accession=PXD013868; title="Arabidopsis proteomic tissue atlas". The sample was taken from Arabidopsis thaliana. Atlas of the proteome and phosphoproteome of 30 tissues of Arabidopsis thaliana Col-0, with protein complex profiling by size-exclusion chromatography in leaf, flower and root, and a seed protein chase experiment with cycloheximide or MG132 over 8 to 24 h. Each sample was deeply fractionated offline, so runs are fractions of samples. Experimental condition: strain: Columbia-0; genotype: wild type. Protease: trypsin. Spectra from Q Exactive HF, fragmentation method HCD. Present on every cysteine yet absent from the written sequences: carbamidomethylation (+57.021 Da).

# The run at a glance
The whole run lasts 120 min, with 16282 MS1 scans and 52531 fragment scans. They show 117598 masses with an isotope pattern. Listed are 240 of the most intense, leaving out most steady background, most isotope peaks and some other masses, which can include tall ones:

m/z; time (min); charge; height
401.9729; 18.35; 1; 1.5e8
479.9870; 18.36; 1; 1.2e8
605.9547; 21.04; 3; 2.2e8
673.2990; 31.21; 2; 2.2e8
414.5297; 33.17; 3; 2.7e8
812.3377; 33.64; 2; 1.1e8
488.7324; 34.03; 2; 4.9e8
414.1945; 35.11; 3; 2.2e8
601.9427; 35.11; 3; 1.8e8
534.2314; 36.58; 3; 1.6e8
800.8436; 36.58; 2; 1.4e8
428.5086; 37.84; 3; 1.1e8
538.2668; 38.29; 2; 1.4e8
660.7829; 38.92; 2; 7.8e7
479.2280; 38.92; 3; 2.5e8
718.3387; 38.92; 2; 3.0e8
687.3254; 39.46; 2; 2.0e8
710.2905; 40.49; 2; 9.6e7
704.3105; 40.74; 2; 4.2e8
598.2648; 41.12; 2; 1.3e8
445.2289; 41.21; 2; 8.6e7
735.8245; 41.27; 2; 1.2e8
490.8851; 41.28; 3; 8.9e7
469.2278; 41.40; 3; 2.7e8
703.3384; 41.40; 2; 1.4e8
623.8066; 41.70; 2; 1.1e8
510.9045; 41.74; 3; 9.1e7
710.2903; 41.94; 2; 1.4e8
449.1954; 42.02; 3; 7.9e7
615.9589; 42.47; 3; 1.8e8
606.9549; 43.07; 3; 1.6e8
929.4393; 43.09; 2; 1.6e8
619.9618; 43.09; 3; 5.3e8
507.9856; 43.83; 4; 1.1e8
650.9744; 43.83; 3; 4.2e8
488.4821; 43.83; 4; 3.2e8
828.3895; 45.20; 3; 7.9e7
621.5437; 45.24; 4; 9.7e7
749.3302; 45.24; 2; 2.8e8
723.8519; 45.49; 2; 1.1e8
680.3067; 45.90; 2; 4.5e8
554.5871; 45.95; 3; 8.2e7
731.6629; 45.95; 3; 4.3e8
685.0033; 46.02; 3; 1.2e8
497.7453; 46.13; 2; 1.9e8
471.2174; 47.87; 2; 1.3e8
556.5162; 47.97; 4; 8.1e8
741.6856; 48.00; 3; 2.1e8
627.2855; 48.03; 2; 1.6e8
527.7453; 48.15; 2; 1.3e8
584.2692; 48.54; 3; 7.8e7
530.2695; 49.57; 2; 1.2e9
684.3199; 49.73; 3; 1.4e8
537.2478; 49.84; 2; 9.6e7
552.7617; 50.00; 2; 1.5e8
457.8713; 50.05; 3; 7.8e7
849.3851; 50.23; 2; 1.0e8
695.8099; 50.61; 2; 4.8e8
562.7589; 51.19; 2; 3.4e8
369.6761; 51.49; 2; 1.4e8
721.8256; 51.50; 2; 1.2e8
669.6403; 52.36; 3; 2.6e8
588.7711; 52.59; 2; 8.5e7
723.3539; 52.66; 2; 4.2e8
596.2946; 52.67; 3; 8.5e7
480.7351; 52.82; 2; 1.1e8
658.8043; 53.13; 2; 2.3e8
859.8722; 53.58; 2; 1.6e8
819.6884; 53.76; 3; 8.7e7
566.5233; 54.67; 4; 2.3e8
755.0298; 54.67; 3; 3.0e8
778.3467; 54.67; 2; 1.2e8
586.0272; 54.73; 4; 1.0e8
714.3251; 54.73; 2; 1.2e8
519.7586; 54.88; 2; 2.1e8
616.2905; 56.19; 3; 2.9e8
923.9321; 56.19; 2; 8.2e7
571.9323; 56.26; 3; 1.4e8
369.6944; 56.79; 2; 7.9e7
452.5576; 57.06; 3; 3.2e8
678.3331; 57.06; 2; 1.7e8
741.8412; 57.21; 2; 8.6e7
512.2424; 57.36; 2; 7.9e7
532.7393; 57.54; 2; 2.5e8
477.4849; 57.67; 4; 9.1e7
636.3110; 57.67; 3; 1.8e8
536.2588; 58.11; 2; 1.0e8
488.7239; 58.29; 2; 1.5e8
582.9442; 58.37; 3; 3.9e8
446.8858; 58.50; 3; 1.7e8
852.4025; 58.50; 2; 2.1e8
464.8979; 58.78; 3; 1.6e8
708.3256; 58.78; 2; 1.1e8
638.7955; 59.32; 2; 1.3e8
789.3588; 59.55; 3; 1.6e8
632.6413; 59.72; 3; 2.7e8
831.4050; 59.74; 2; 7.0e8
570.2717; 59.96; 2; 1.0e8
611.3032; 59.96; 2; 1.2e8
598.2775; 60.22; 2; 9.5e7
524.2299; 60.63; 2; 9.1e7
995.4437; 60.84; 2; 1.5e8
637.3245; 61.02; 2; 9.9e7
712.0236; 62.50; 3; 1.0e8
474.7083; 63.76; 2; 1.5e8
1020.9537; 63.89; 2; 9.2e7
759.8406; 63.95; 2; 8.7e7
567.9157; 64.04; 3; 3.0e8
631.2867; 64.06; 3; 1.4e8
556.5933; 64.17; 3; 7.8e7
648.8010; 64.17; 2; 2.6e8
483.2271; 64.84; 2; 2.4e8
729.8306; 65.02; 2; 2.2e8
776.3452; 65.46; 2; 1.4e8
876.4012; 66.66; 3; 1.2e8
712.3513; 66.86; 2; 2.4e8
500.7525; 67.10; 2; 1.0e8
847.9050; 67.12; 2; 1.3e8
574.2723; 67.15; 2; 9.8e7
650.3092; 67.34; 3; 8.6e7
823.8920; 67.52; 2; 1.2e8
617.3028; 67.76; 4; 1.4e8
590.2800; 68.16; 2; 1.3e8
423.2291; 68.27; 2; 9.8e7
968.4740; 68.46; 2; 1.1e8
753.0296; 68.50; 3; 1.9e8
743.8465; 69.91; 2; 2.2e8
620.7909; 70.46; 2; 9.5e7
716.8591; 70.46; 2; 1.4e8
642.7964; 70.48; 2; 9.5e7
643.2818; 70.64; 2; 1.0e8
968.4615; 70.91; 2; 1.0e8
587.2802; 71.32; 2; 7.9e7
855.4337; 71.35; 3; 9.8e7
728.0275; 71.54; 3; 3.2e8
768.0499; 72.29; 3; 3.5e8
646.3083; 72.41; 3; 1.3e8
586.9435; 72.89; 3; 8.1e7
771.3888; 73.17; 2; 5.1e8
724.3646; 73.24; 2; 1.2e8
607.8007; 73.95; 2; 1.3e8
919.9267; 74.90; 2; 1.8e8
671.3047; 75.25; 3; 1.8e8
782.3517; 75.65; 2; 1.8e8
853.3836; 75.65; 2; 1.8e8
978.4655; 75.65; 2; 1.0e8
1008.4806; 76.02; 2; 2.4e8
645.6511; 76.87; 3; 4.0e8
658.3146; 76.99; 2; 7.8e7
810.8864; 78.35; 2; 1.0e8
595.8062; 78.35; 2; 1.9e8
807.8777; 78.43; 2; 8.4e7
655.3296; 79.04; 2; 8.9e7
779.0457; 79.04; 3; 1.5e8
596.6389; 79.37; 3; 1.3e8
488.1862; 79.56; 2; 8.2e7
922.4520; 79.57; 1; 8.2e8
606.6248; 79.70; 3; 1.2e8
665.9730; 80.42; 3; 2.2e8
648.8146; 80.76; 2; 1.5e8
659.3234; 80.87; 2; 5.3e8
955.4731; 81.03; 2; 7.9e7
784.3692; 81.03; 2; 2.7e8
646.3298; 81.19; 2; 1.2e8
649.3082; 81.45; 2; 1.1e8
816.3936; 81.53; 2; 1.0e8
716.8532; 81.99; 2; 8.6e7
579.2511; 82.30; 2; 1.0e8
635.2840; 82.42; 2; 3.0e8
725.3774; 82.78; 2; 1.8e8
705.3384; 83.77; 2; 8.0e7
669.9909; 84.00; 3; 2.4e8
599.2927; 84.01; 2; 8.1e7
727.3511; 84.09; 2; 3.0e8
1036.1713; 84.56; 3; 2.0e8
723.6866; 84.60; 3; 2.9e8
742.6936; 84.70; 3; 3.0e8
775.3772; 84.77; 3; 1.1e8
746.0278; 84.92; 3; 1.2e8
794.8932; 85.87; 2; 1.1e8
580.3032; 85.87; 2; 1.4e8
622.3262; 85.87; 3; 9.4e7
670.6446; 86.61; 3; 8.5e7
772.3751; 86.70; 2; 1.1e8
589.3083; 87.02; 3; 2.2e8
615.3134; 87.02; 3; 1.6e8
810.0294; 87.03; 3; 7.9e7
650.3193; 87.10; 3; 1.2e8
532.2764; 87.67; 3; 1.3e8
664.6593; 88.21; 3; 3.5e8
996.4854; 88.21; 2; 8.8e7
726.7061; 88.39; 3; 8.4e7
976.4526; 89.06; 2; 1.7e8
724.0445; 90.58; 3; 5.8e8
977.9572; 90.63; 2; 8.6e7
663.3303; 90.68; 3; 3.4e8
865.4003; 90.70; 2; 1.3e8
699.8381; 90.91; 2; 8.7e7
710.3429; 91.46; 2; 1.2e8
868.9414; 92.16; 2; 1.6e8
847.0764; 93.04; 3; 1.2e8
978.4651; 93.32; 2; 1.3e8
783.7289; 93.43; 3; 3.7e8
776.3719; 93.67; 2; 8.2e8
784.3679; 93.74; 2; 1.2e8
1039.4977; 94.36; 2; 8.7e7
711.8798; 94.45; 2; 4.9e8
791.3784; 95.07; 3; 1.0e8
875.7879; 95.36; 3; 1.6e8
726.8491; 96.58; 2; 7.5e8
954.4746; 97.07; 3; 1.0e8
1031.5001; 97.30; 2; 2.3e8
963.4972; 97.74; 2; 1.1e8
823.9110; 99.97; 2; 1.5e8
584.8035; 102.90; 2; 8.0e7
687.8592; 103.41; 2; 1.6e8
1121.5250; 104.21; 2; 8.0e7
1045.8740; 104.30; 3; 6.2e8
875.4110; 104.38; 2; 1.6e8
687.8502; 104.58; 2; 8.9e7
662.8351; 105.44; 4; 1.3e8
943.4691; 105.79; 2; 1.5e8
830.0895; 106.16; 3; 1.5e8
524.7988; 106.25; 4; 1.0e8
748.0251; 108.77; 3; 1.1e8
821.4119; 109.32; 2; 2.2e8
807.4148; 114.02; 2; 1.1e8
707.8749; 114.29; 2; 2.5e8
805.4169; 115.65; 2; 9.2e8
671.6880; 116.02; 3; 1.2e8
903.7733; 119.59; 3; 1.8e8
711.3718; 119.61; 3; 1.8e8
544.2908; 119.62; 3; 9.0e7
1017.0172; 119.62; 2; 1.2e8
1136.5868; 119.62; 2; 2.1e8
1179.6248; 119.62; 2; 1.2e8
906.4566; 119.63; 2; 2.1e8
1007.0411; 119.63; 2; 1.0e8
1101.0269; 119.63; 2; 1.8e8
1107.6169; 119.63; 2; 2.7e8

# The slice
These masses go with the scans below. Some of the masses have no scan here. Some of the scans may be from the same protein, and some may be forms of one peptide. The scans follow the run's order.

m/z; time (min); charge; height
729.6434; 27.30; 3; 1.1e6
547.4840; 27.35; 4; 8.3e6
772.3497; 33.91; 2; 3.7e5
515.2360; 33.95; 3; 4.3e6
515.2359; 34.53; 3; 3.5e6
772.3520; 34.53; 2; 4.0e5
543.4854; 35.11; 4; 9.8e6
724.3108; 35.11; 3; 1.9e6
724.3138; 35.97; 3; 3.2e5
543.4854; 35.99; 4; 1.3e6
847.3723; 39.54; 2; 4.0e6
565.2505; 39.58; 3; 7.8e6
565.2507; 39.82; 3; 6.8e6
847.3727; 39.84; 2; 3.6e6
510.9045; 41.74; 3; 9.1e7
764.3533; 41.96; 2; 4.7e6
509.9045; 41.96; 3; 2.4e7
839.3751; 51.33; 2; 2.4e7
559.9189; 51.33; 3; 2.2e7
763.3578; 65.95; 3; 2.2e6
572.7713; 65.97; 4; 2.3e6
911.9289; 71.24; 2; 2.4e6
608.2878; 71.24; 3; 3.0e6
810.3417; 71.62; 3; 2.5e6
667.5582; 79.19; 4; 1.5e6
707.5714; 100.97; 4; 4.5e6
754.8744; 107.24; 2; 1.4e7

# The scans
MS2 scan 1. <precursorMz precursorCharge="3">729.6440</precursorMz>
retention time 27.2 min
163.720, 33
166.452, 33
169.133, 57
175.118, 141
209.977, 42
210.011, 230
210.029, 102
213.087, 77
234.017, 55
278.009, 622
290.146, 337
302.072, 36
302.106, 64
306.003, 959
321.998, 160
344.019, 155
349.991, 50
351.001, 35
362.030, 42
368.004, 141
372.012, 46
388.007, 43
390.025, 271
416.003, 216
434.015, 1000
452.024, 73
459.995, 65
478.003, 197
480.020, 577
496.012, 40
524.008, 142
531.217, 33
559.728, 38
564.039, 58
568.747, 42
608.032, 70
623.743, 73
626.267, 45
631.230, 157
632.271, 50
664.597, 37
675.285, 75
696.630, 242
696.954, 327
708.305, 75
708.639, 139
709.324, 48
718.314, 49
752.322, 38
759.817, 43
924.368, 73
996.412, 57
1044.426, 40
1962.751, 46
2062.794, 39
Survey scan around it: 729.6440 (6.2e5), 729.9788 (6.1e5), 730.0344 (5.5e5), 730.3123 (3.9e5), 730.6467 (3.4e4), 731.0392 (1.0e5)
Fragment ions:
175.12  y1 +R
290.15  y2 +D
752.32  y6
924.37  y8 +GD
531.22  y9^2 +H
559.73  y10^2 +G
759.82  y14^2
1044.43  y19^2
632.27  b12^2
169.13  a2
708.31  precursor-CH4SO^3
708.64  precursor-CH4SO^3 M+1
Assignment: VPDYGHSQGQGHGDVTM[+15.9949]DDR, strong, 90%
Source protein: Uncharacterized protein T2E22.20 (T2E22.20, Q9C7A7)

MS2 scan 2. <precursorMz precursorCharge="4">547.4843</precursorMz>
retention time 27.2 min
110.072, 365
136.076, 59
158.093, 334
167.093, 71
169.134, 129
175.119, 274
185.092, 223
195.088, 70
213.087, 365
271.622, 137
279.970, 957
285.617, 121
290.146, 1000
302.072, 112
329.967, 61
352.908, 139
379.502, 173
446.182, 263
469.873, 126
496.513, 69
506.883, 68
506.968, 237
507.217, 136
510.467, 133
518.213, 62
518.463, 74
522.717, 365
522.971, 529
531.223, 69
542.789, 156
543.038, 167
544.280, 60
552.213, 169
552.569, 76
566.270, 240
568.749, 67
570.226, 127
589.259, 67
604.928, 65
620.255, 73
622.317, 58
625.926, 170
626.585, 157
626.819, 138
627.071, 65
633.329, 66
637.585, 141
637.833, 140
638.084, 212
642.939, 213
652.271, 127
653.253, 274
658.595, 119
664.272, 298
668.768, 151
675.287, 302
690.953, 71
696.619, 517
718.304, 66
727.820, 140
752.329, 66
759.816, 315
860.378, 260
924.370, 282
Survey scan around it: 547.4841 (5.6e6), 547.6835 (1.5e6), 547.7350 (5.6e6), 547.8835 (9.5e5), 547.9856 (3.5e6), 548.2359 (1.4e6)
Same neutral mass as scan 1, at another charge and at about the same time. The peaks in common include scan 1's y1, y2, y6, y8, y9^2 and y14^2.
Fragment ions:
175.12  y1 +R
290.15  y2 +D
552.21  y4 +M[+15.9949]D
653.25  y5 +T
752.33  y6 +V
924.37  y8 +GD
531.22  y9^2 +H
652.27  y12^2 +GQG
759.82  y14^2 +SQ
506.88  y14^3
552.57  y15^3 +H
625.93  y17^3 +YG
664.27  y18^3 +D
696.62  y19^3 +P
718.30  b14^2
158.09  y1-NH3
589.26  y5-CH4SO
860.38  y8-CH4SO
522.72  y9-NH3^2
727.82  y14-CH4SO^2
169.13  a2
167.09  int(GH-CO)
185.09  int(PD-CO)
195.09  int(GH)
213.09  int(PD)
110.07  Imm-H
136.08  Imm-Y
Assignment: VPDYGHSQGQGHGDVTM[+15.9949]DDR, very strong, 99%
Source protein: Uncharacterized protein T2E22.20 (T2E22.20, Q9C7A7)

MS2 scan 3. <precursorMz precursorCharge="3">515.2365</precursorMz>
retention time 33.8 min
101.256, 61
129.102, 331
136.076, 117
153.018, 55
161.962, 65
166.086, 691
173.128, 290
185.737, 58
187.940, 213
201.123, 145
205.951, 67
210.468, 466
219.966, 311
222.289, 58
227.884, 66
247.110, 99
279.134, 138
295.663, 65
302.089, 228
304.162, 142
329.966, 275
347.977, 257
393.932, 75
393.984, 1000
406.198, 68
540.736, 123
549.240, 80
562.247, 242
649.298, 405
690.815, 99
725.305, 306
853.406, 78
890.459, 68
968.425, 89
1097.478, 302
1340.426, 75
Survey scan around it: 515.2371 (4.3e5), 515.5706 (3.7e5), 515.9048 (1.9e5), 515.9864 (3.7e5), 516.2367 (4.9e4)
Fragment ions:
304.16  y2 +ER
562.25  y4 +EE
725.31  y5 +Y
853.41  y6 +K
968.43  y7 +D
1097.48  y8 +E
549.24  y8^2
649.30  y10^2 +TV
247.11  b2 +VM[+15.9949]
540.74  y8-NH3^2
136.08  Imm-Y
Assignment: VM[+15.9949]TVEDKYEEER, very strong, 99%
Source protein: Nucleolar complex-associated protein 3 (NOC3, F4IDJ0)

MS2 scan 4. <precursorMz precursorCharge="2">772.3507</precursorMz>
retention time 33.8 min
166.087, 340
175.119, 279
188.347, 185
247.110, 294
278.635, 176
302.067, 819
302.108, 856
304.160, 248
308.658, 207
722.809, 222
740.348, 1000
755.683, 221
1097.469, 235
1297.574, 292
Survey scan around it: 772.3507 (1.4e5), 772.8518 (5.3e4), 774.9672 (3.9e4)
Same neutral mass as scan 3, in a different charge state and at about the same time. Recurring here: scan 3's b2, y2 and y8.
Fragment ions:
175.12  y1 +R
304.16  y2 +E
1097.47  y8
1297.57  y10 +TV
722.81  y11^2 +M[+15.9949]
247.11  b2 +VM[+15.9949]
740.35  precursor-CH4SO^2
Assignment: VM[+15.9949]TVEDKYEEER, strong, 90%
Source protein: Nucleolar complex-associated protein 3 (NOC3, F4IDJ0)

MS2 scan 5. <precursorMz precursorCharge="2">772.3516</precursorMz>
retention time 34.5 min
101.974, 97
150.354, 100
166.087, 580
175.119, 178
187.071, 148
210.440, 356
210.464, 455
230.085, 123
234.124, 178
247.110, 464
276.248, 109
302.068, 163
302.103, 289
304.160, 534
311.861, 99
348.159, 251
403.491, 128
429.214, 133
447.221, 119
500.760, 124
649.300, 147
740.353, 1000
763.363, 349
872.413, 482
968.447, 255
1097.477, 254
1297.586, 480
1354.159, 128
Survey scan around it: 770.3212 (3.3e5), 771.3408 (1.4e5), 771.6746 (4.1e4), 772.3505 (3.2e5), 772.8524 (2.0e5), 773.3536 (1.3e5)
Same neutral mass as scan 3, in a different charge state. Shared peaks include scan 3's b2, y2, y7, y8 and y10^2.
Fragment ions:
175.12  y1 +R
304.16  y2 +E
968.45  y7
1097.48  y8 +E
1297.59  y10 +TV
649.30  y10^2
247.11  b2 +VM[+15.9949]
348.16  b3 +T
447.22  b4 +V
429.21  b4-H2O
740.35  precursor-CH4SO^2
Assignment: VM[+15.9949]TVEDKYEEER, very strong, 99%
Source protein: Nucleolar complex-associated protein 3 (NOC3, F4IDJ0)

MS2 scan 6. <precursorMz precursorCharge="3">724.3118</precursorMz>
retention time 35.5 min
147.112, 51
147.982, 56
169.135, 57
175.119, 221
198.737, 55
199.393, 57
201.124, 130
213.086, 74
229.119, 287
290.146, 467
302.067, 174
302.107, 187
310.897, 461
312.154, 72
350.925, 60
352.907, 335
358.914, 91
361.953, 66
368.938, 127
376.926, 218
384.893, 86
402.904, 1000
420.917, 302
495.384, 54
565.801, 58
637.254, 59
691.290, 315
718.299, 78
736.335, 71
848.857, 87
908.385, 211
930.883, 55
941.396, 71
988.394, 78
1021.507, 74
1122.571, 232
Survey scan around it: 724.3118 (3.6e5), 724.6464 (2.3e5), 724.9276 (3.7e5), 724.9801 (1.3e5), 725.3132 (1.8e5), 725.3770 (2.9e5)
Against scan 2, this peptide measures about 15.99 Da lighter. The peaks in common include scan 2's b14^2, y1 and y2. Shifted by that mass, divided by the ion's charge: scan 2's y5 to 637.25, y6 to 736.34, y8 to 908.39, y19^3 to 691.29.
Fragment ions:
175.12  y1 +R
290.15  y2 +D
637.25  y5 +TMD
736.34  y6 +V
908.39  y8 +GD
848.86  y16^2
691.29  y19^3 +PDY
312.15  b3 +VPD
941.40  b9
718.30  b14^2
169.14  a2
Assignment: VPDYGHSQGQGHGDVTMDDR, strong, 90%
Source protein: Uncharacterized protein T2E22.20 (T2E22.20, Q9C7A7)

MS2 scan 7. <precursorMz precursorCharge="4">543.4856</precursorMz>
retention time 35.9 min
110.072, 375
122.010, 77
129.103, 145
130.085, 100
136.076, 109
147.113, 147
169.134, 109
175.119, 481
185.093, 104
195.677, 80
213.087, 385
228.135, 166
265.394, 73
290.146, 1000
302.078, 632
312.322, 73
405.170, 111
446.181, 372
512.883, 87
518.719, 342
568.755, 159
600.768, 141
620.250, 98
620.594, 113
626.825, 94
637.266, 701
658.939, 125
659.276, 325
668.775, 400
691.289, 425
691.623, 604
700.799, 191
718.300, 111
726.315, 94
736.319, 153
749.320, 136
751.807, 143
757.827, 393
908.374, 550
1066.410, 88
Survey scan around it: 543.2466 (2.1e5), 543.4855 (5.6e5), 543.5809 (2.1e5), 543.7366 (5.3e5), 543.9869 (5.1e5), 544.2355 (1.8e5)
The same neutral mass as scan 6, in a different charge state and at about the same time. The peaks in common include scan 6's b14^2, y1, y2, y5, y6, y8 and y19^3.
Fragment ions:
175.12  y1 +R
290.15  y2 +D
405.17  y3 +D
637.27  y5 +TM
736.32  y6 +V
908.37  y8 +GD
751.81  y14^2
620.59  y17^3 +YGH
658.94  y18^3 +D
691.29  y19^3 +P
518.72  y19^4
718.30  b14^2
446.18  y8-NH3^2
169.13  a2
185.09  int(PD-CO)
213.09  int(PD)
110.07  Imm-H
136.08  Imm-Y
691.62  y19^3 M+1
Assignment: VPDYGHSQGQGHGDVTMDDR, very strong, 99%
Source protein: Uncharacterized protein T2E22.20 (T2E22.20, Q9C7A7)

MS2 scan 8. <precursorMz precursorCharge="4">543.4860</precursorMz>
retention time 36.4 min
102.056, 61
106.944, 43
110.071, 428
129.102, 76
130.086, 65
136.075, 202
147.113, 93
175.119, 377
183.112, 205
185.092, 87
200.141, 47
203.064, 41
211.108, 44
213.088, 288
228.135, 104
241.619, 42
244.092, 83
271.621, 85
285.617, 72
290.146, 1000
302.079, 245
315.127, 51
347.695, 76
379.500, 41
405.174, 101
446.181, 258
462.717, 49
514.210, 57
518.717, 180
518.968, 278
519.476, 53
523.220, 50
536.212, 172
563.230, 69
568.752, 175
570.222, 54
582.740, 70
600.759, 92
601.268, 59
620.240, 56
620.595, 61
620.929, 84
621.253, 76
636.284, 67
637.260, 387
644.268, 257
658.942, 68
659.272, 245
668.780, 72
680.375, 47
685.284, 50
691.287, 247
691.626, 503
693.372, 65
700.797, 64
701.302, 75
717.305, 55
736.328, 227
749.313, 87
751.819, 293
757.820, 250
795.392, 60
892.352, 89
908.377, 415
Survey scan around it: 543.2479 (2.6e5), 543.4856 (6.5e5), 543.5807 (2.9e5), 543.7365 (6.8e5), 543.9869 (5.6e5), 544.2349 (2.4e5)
Same neutral mass as scan 6, in a different charge state. Shared peaks include scan 6's y1, y2, y5, y6, y8 and y19^3.
Fragment ions:
175.12  y1 +R
290.15  y2 +D
405.17  y3 +D
536.21  y4 +M
637.26  y5 +T
736.33  y6 +V
908.38  y8 +GD
523.22  y9^2 +H
644.27  y12^2 +GQG
751.82  y14^2 +SQ
620.60  y17^3 +YGH
658.94  y18^3 +D
691.29  y19^3 +P
518.72  y19^4
620.24  y5-NH3
446.18  y8-NH3^2
185.09  int(PD-CO)
213.09  int(PD)
110.07  Imm-H
136.08  Imm-Y
518.97  y19^4 M+1
620.93  y17^3 M+1
691.63  y19^3 M+1
Assignment: VPDYGHSQGQGHGDVTMDDR, very strong, 99%
Source protein: Uncharacterized protein T2E22.20 (T2E22.20, Q9C7A7)

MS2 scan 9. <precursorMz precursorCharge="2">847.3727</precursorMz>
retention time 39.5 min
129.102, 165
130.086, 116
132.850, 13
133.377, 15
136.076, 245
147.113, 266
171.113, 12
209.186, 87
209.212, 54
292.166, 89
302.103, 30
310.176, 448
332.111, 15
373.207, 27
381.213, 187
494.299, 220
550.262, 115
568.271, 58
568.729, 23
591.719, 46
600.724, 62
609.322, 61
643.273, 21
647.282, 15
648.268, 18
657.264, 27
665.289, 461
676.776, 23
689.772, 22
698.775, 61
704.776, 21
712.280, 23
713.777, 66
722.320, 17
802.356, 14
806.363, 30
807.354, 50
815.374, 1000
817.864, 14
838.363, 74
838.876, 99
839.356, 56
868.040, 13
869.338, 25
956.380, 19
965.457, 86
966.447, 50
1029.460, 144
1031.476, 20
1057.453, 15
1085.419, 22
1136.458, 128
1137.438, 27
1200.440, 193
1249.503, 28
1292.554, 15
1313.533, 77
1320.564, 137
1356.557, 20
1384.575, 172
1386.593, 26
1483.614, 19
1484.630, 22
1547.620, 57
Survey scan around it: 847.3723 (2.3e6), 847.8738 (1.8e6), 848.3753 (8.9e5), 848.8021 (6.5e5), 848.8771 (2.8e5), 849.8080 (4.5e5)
Fragment ions:
147.11  y1 +K
310.18  y2 +Y
381.21  y3 +A
494.30  y4 +L
609.32  y5 +D
1029.46  y9
550.26  b4
665.29  b5 +N[+0.9840]
722.32  b6 +G
869.34  b7 +M[+15.9949]
956.38  b8 +S
1085.42  b9 +E
1200.44  b10 +D
600.72  b10^2
1313.53  b11 +L
657.26  b11^2
1384.58  b12 +A
1547.62  b13 +Y
129.10  y1-H2O
130.09  y1-NH3
292.17  y2-H2O
965.46  y9-CH4SO
1356.56  y12-H2O
647.28  b5-H2O
648.27  b5-NH3
591.72  b10-H2O^2
1320.56  b12-CH4SO
815.37  precursor-CH4SO^2
838.36  precursor-H2O^2
838.88  precursor-NH3^2
332.11  int(SED)
136.08  Imm-Y
Assignment: RYTEN[+0.9840]GM[+15.9949]SEDLAYK, very strong, 99%
Source protein: Ketol-acid reductoisomerase, chloroplastic (At3g58610, Q05758)

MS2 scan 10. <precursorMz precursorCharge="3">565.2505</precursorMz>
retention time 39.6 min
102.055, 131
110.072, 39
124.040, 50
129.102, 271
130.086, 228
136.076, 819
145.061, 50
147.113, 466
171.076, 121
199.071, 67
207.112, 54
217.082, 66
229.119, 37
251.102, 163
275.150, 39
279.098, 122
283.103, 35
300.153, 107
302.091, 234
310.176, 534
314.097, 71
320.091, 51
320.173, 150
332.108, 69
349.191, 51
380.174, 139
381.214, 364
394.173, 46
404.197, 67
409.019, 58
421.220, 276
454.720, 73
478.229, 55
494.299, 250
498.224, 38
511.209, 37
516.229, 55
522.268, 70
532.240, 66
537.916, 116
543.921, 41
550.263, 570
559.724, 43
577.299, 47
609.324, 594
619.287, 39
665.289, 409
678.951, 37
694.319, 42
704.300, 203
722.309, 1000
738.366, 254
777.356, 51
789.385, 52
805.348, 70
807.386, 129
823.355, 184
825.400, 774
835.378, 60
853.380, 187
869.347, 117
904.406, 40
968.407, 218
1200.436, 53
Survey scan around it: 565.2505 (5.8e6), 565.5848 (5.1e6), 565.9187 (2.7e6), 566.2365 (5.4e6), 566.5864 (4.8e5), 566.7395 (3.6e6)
The same neutral mass as scan 9, at another charge and at about the same time. Recurring here: scan 9's b5, b6, b7, y1, y2, y3, y4 and y5.
Fragment ions:
147.11  y1 +K
310.18  y2 +Y
381.21  y3 +A
494.30  y4 +L
609.32  y5 +D
738.37  y6 +E
825.40  y7 +S
320.17  b2 +RY
421.22  b3 +T
550.26  b4 +E
665.29  b5 +N[+0.9840]
722.31  b6 +G
869.35  b7 +M[+15.9949]
129.10  y1-H2O
130.09  y1-NH3
807.39  y7-H2O
404.20  b3-NH3
704.30  b6-H2O
805.35  b7-CH4SO
522.27  a4
694.32  a6
543.92  precursor-CH4SO^3
199.07  int(SE-H2O)
217.08  int(SE)
229.12  int(DL)
300.15  int(DLA)
314.10  int(SED-H2O)
320.09  int(N[+0.9840]GM[+15.9949])
332.11  int(SED)
102.06  Imm-E
136.08  Imm-Y
Assignment: RYTEN[+0.9840]GM[+15.9949]SEDLAYK, very strong, 99%
Source protein: Ketol-acid reductoisomerase, chloroplastic (At3g58610, Q05758)

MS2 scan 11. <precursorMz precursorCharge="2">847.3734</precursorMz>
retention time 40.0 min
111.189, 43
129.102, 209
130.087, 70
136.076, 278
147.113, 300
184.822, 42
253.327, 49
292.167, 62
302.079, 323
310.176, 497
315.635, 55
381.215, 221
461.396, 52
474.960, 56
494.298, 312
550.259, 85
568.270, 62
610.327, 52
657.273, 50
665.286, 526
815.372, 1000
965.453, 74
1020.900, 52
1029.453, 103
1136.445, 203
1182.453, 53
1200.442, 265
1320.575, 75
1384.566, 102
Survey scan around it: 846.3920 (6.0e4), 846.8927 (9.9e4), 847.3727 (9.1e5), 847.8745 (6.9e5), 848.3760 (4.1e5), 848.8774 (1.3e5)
The same precursor as scan 9. The peaks in common include scan 9's b10, b11^2, b12, y1, y2, y3, y4 and y9.
Fragment ions:
147.11  y1 +K
310.18  y2 +Y
381.22  y3 +A
494.30  y4 +L
1029.45  y9
550.26  b4
665.29  b5 +N[+0.9840]
1200.44  b10
657.27  b11^2 +L
1384.57  b12 +A
129.10  y1-H2O
130.09  y1-NH3
292.17  y2-H2O
965.45  y9-CH4SO
1136.45  b10-CH4SO
1182.45  b10-H2O
1320.58  b12-CH4SO
815.37  precursor-CH4SO^2
136.08  Imm-Y
Assignment: RYTEN[+0.9840]GM[+15.9949]SEDLAYK, strong, 90%
Source protein: Ketol-acid reductoisomerase, chloroplastic (At3g58610, Q05758)

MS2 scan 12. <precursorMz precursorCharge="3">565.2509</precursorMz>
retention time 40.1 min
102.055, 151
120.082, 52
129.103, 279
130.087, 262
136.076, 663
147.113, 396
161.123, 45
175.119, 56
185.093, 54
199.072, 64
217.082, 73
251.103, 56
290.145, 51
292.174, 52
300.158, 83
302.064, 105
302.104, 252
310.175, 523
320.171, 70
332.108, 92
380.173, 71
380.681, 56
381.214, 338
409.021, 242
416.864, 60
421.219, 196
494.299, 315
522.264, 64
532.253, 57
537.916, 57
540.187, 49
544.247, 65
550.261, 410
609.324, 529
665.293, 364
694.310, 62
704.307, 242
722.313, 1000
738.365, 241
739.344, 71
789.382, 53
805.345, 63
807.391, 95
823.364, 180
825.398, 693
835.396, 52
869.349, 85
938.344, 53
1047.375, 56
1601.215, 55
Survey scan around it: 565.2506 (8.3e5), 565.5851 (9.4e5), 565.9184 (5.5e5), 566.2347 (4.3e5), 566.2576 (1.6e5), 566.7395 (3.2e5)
Same neutral mass as scan 9, at another charge. Shared peaks include scan 9's b5, b6, b7, y1, y2, y3, y4 and y5.
Fragment ions:
147.11  y1 +K
310.18  y2 +Y
381.21  y3 +A
494.30  y4 +L
609.32  y5 +D
738.37  y6 +E
825.40  y7 +S
320.17  b2 +RY
421.22  b3 +T
550.26  b4 +E
665.29  b5 +N[+0.9840]
722.31  b6 +G
869.35  b7 +M[+15.9949]
129.10  y1-H2O
130.09  y1-NH3
807.39  y7-H2O
532.25  b4-H2O
704.31  b6-H2O
805.35  b7-CH4SO
292.17  a2
522.26  a4
199.07  int(SE-H2O)
217.08  int(SE)
332.11  int(SED)
102.06  Imm-E
136.08  Imm-Y
Assignment: RYTEN[+0.9840]GM[+15.9949]SEDLAYK, very strong, 99%
Source protein: Ketol-acid reductoisomerase, chloroplastic (At3g58610, Q05758)

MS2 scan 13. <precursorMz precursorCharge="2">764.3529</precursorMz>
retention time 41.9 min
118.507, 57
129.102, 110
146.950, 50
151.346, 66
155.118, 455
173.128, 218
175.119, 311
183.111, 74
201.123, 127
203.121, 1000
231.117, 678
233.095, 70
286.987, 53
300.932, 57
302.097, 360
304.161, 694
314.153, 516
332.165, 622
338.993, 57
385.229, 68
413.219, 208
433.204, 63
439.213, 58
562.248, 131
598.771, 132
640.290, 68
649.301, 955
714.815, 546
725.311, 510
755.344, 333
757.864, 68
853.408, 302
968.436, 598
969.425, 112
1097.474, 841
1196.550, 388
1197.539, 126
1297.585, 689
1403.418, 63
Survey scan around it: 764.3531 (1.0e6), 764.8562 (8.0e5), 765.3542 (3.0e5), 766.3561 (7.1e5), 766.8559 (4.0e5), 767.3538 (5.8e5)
Against scan 4, the neutral mass is about 16.00 Da lighter. Recurring here: scan 4's y1, y2, y8 and y10. Moved by the same mass, divided by the ion's charge: scan 4's b2 to 231.12, y11^2 to 714.82.
Fragment ions:
175.12  y1 +R
304.16  y2 +E
433.20  y3 +E
562.25  y4 +E
725.31  y5 +Y
853.41  y6 +K
968.44  y7 +D
1097.47  y8 +E
1196.55  y9 +V
598.77  y9^2
1297.59  y10 +T
649.30  y10^2
714.82  y11^2 +M
231.12  b2 +VM
332.17  b3 +T
640.29  y10-H2O^2
314.15  b3-H2O
413.22  b4-H2O
203.12  a2
755.34  precursor-H2O^2
173.13  int(TV-CO)
183.11  int(TV-H2O)
201.12  int(TV)
233.10  int(MT)
Assignment: VMTVEDKYEEER, very strong, 99%
Source protein: Nucleolar complex-associated protein 3 (NOC3, F4IDJ0)

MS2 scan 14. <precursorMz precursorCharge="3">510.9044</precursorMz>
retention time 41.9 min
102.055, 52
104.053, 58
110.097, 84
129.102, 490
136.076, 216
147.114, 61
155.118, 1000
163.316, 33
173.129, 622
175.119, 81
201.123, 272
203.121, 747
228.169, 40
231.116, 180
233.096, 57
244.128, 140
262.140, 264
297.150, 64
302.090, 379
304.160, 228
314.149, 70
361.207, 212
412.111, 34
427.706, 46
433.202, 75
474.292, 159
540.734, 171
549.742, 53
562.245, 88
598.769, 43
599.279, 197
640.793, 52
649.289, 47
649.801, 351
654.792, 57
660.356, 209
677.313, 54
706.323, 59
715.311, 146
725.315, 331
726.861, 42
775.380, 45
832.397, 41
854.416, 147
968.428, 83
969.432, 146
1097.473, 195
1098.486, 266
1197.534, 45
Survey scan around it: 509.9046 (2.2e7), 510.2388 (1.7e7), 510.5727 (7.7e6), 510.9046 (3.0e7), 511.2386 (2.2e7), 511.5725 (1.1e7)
Fragment ions:
175.12  y1 +R
304.16  y2 +E
433.20  y3 +E
562.25  y4 +E
725.32  y5 +Y
968.43  y7 +DK
1097.47  y8 +E
598.77  y9^2 +V
649.29  y10^2 +T
231.12  b2 +VM
314.15  b3-H2O
203.12  a2
102.06  Imm-E
104.05  Imm-M
136.08  Imm-Y
969.43  y7 M+1
1098.49  y8 M+1
Assignment: VMTVEDKYEEER as its M+3 isotope, strong, 90%
Source protein: Nucleolar complex-associated protein 3 (NOC3, F4IDJ0)

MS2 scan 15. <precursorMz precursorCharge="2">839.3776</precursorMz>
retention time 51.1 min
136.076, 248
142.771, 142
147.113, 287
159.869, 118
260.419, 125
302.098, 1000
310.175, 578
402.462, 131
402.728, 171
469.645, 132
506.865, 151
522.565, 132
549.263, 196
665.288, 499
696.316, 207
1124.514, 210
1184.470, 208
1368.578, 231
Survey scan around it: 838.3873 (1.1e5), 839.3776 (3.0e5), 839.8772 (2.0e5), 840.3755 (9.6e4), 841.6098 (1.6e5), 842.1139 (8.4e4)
Fragment ions:
147.11  y1 +K
310.18  y2 +Y
665.29  b5
1184.47  b10
1368.58  b12 +LA
302.10  int(EN[+0.9840]G)
136.08  Imm-Y
Assignment: RYTEN[+0.9840]GMSEDLAYK, very weak, 25%
Source protein: Ketol-acid reductoisomerase, chloroplastic (At3g58610, Q05758), if the peptide is right

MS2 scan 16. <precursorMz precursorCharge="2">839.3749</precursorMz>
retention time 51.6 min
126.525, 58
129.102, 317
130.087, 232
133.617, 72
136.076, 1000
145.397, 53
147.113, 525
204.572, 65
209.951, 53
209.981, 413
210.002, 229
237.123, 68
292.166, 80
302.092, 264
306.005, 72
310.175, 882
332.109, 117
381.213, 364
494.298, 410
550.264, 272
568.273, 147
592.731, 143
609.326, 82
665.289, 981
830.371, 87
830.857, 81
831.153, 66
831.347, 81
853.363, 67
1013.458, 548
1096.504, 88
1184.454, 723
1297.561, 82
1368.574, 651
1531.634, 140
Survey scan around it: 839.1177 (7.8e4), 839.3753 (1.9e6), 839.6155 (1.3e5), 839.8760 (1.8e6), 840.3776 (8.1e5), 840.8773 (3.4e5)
Compared with scan 10, this peptide measures about 15.99 Da lighter. Recurring here: scan 10's b4, b5, y1, y2, y3, y4 and y5.
Fragment ions:
147.11  y1 +K
310.18  y2 +Y
381.21  y3 +A
494.30  y4 +L
609.33  y5 +D
1013.46  y9
550.26  b4
665.29  b5 +N[+0.9840]
1184.45  b10
592.73  b10^2
1368.57  b12 +LA
1531.63  b13 +Y
129.10  y1-H2O
130.09  y1-NH3
292.17  y2-H2O
830.37  precursor-H2O^2
830.86  precursor-NH3^2
332.11  int(SED)
136.08  Imm-Y
Assignment: RYTEN[+0.9840]GMSEDLAYK, very strong, 99%
Source protein: Ketol-acid reductoisomerase, chloroplastic (At3g58610, Q05758)

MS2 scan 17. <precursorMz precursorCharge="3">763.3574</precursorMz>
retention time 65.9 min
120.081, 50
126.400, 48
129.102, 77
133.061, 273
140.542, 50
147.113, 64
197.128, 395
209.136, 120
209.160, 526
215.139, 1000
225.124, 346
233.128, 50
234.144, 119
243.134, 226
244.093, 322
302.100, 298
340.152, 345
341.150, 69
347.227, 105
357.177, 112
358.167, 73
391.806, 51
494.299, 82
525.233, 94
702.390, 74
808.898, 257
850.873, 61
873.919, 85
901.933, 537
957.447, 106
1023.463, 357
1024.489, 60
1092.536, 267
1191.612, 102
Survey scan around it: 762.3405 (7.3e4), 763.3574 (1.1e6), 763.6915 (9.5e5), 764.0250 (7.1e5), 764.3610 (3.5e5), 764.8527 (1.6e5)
Fragment ions:
147.11  y1 +K
234.14  y2 +S
347.23  y3 +L
494.30  y4 +F
702.39  y6 +AH
1092.54  y9 +FQD
1191.61  y10 +V
808.90  y14^2
901.93  y16^2 +GE
1023.46  y18^2 +DQ
243.13  b2 +EL
358.17  b3 +D
129.10  y1-H2O
957.45  y17-NH3^2
225.12  b2-H2O
340.15  b3-H2O
525.23  b5-H2O
215.14  a2
244.09  int(DQ)
357.18  int(LDQ)
120.08  Imm-F
Assignment: ELDQGESNSHVFQDAHFLSK, very strong, 99%
Source protein: Glutamine--fructose-6-phosphate aminotransferase [isomerizing] 1 (GFAT1, Q9LIP9)

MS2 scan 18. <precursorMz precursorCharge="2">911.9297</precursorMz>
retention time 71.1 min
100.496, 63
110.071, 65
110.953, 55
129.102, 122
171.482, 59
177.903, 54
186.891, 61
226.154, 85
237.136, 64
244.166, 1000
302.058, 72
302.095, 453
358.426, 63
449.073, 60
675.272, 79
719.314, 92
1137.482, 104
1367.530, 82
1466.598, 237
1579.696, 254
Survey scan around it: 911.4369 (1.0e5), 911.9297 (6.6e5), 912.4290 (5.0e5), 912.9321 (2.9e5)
Fragment ions:
244.17  y2 +PK
719.31  b6
1367.53  b12
1466.60  b13 +V
1579.70  b14 +I
129.10  y1-H2O
226.15  y2-H2O
675.27  b12-H2O^2
110.07  Imm-H
Assignment: HGFTFESDTDTEVIPK, strong, 90%
Source protein: Glutamine--fructose-6-phosphate aminotransferase [isomerizing] 1 (GFAT1, Q9LIP9)

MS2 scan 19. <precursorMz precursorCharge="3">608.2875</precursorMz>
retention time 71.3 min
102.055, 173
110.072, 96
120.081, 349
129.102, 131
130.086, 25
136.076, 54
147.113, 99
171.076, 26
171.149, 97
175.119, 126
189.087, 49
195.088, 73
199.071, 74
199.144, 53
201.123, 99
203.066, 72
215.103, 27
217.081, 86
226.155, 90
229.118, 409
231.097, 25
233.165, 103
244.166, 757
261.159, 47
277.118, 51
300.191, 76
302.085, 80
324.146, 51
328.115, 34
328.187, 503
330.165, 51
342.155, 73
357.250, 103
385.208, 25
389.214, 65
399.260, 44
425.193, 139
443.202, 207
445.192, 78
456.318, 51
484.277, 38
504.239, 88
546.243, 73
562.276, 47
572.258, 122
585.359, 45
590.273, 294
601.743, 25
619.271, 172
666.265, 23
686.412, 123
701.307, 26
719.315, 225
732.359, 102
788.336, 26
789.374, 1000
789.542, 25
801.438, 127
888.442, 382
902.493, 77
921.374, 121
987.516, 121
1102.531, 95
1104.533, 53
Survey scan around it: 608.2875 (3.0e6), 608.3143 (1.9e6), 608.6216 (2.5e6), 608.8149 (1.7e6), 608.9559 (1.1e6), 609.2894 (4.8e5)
Fragment ions:
147.11  y1 +K
244.17  y2 +P
357.25  y3 +I
456.32  y4 +V
585.36  y5 +E
686.41  y6 +T
801.44  y7 +D
902.49  y8 +T
1104.53  y10 +SD
195.09  b2 +HG
342.16  b3 +F
443.20  b4 +T
590.27  b5 +F
719.32  b6 +E
921.37  b8 +SD
129.10  y1-H2O
130.09  y1-NH3
226.16  y2-H2O
324.15  b3-H2O
425.19  b4-H2O
572.26  b5-H2O
701.31  b6-H2O
788.34  b7-H2O
562.28  a5
189.09  int(ES-CO)
199.07  int(ES-H2O)
203.07  int(SD)
217.08  int(ES)
231.10  int(TE)
277.12  int(FE)
330.17  int(TEV)
445.19  int(DTEV)
102.06  Imm-E
110.07  Imm-H
120.08  Imm-F
Assignment: HGFTFESDTDTEVIPK, very strong, 99%
Source protein: Glutamine--fructose-6-phosphate aminotransferase [isomerizing] 1 (GFAT1, Q9LIP9)
Apparently also in the isolation window: IDVVGIDDVDR (2+, m/z 608.31): y1 175.12, b2 229.12, b3 328.19, y3 389.21, b5 484.28, y4 504.24, y5 619.27, y7 789.37, y8 888.44, y9 987.52, y10 1102.53

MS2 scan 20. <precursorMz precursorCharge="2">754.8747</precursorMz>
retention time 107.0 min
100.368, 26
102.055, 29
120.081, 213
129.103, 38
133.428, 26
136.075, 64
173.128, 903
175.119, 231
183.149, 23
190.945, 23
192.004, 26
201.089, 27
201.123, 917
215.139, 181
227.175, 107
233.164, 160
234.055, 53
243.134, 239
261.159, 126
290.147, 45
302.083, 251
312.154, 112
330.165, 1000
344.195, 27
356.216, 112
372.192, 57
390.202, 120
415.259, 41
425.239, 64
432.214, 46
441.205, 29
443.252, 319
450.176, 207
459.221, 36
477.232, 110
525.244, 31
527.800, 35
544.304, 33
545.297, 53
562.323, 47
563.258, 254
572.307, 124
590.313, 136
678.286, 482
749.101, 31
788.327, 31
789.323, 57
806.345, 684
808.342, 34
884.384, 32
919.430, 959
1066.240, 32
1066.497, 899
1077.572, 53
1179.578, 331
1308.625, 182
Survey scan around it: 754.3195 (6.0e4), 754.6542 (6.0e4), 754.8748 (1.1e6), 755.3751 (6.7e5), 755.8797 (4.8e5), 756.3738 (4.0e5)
Fragment ions:
175.12  y1 +R
290.15  y2 +D
450.18  y3 +C
563.26  y4 +L
678.29  y5 +D
806.35  y6 +Q
919.43  y7 +L
1066.50  y8 +F
1179.58  y9 +L
1308.63  y10 +E
201.12  b2 +SL
330.17  b3 +E
443.25  b4 +L
590.31  b5 +F
788.33  y6-H2O
789.32  y6-NH3
525.24  y8-NH3^2
312.15  b3-H2O
425.24  b4-H2O
572.31  b5-H2O
173.13  a2
562.32  a5
215.14  int(LE-CO)
233.16  int(LF-CO)
243.13  int(LE)
261.16  int(LF)
356.22  int(LEL)
372.19  int(ELF-H2O)
390.20  int(ELF)
102.06  Imm-E
120.08  Imm-F
Assignment: SLELFLQDLCDR, very strong, 99%
Source protein: Uncharacterized protein T2E22.20 (T2E22.20, Q9C7A7)

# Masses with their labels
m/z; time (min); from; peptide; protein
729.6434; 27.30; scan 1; VPDYGHSQGQGHGDVTM[+15.9949]DDR; T2E22.20
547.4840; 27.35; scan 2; VPDYGHSQGQGHGDVTM[+15.9949]DDR; T2E22.20
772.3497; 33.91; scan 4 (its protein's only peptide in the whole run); VM[+15.9949]TVEDKYEEER; NOC3 (rests on one peptide)
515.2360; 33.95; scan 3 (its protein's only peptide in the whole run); VM[+15.9949]TVEDKYEEER; NOC3 (rests on one peptide)
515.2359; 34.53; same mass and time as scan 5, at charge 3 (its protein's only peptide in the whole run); VM[+15.9949]TVEDKYEEER; NOC3 (rests on one peptide)
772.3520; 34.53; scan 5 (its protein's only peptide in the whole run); VM[+15.9949]TVEDKYEEER; NOC3 (rests on one peptide)
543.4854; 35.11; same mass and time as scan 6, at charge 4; VPDYGHSQGQGHGDVTMDDR; T2E22.20
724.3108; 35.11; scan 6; VPDYGHSQGQGHGDVTMDDR; T2E22.20
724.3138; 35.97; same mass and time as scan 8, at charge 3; VPDYGHSQGQGHGDVTMDDR; T2E22.20
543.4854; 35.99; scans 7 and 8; VPDYGHSQGQGHGDVTMDDR; T2E22.20
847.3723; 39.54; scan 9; RYTEN[+0.9840]GM[+15.9949]SEDLAYK; At3g58610
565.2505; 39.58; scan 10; RYTEN[+0.9840]GM[+15.9949]SEDLAYK; At3g58610
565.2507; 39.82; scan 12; RYTEN[+0.9840]GM[+15.9949]SEDLAYK; At3g58610
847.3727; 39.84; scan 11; RYTEN[+0.9840]GM[+15.9949]SEDLAYK; At3g58610
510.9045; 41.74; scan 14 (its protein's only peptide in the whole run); VMTVEDKYEEER as its M+3 isotope; NOC3 (rests on one peptide)
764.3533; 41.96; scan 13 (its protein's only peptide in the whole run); VMTVEDKYEEER; NOC3 (rests on one peptide)
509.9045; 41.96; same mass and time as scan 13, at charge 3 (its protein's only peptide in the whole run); VMTVEDKYEEER; NOC3 (rests on one peptide)
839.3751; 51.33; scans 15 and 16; RYTEN[+0.9840]GMSEDLAYK; At3g58610
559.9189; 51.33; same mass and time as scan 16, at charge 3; RYTEN[+0.9840]GMSEDLAYK; At3g58610
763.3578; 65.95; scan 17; ELDQGESNSHVFQDAHFLSK; GFAT1
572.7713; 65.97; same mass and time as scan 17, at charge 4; ELDQGESNSHVFQDAHFLSK; GFAT1
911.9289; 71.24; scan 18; HGFTFESDTDTEVIPK; GFAT1
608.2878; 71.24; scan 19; HGFTFESDTDTEVIPK; GFAT1
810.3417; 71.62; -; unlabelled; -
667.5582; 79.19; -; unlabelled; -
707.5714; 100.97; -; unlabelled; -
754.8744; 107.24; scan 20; SLELFLQDLCDR; T2E22.20

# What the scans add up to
- Scans 1, 2, 6, 7, 8 and 20: 2 peptides of Uncharacterized protein T2E22.20 (T2E22.20, Q9C7A7). These scans cover residues 42-53 and 91-110 of its 297 residues.
- Scans 17, 18 and 19: 2 peptides of Glutamine--fructose-6-phosphate aminotransferase [isomerizing] 1 (GFAT1, Q9LIP9). These scans cover residues 136-151 and 213-232 of its 677 residues.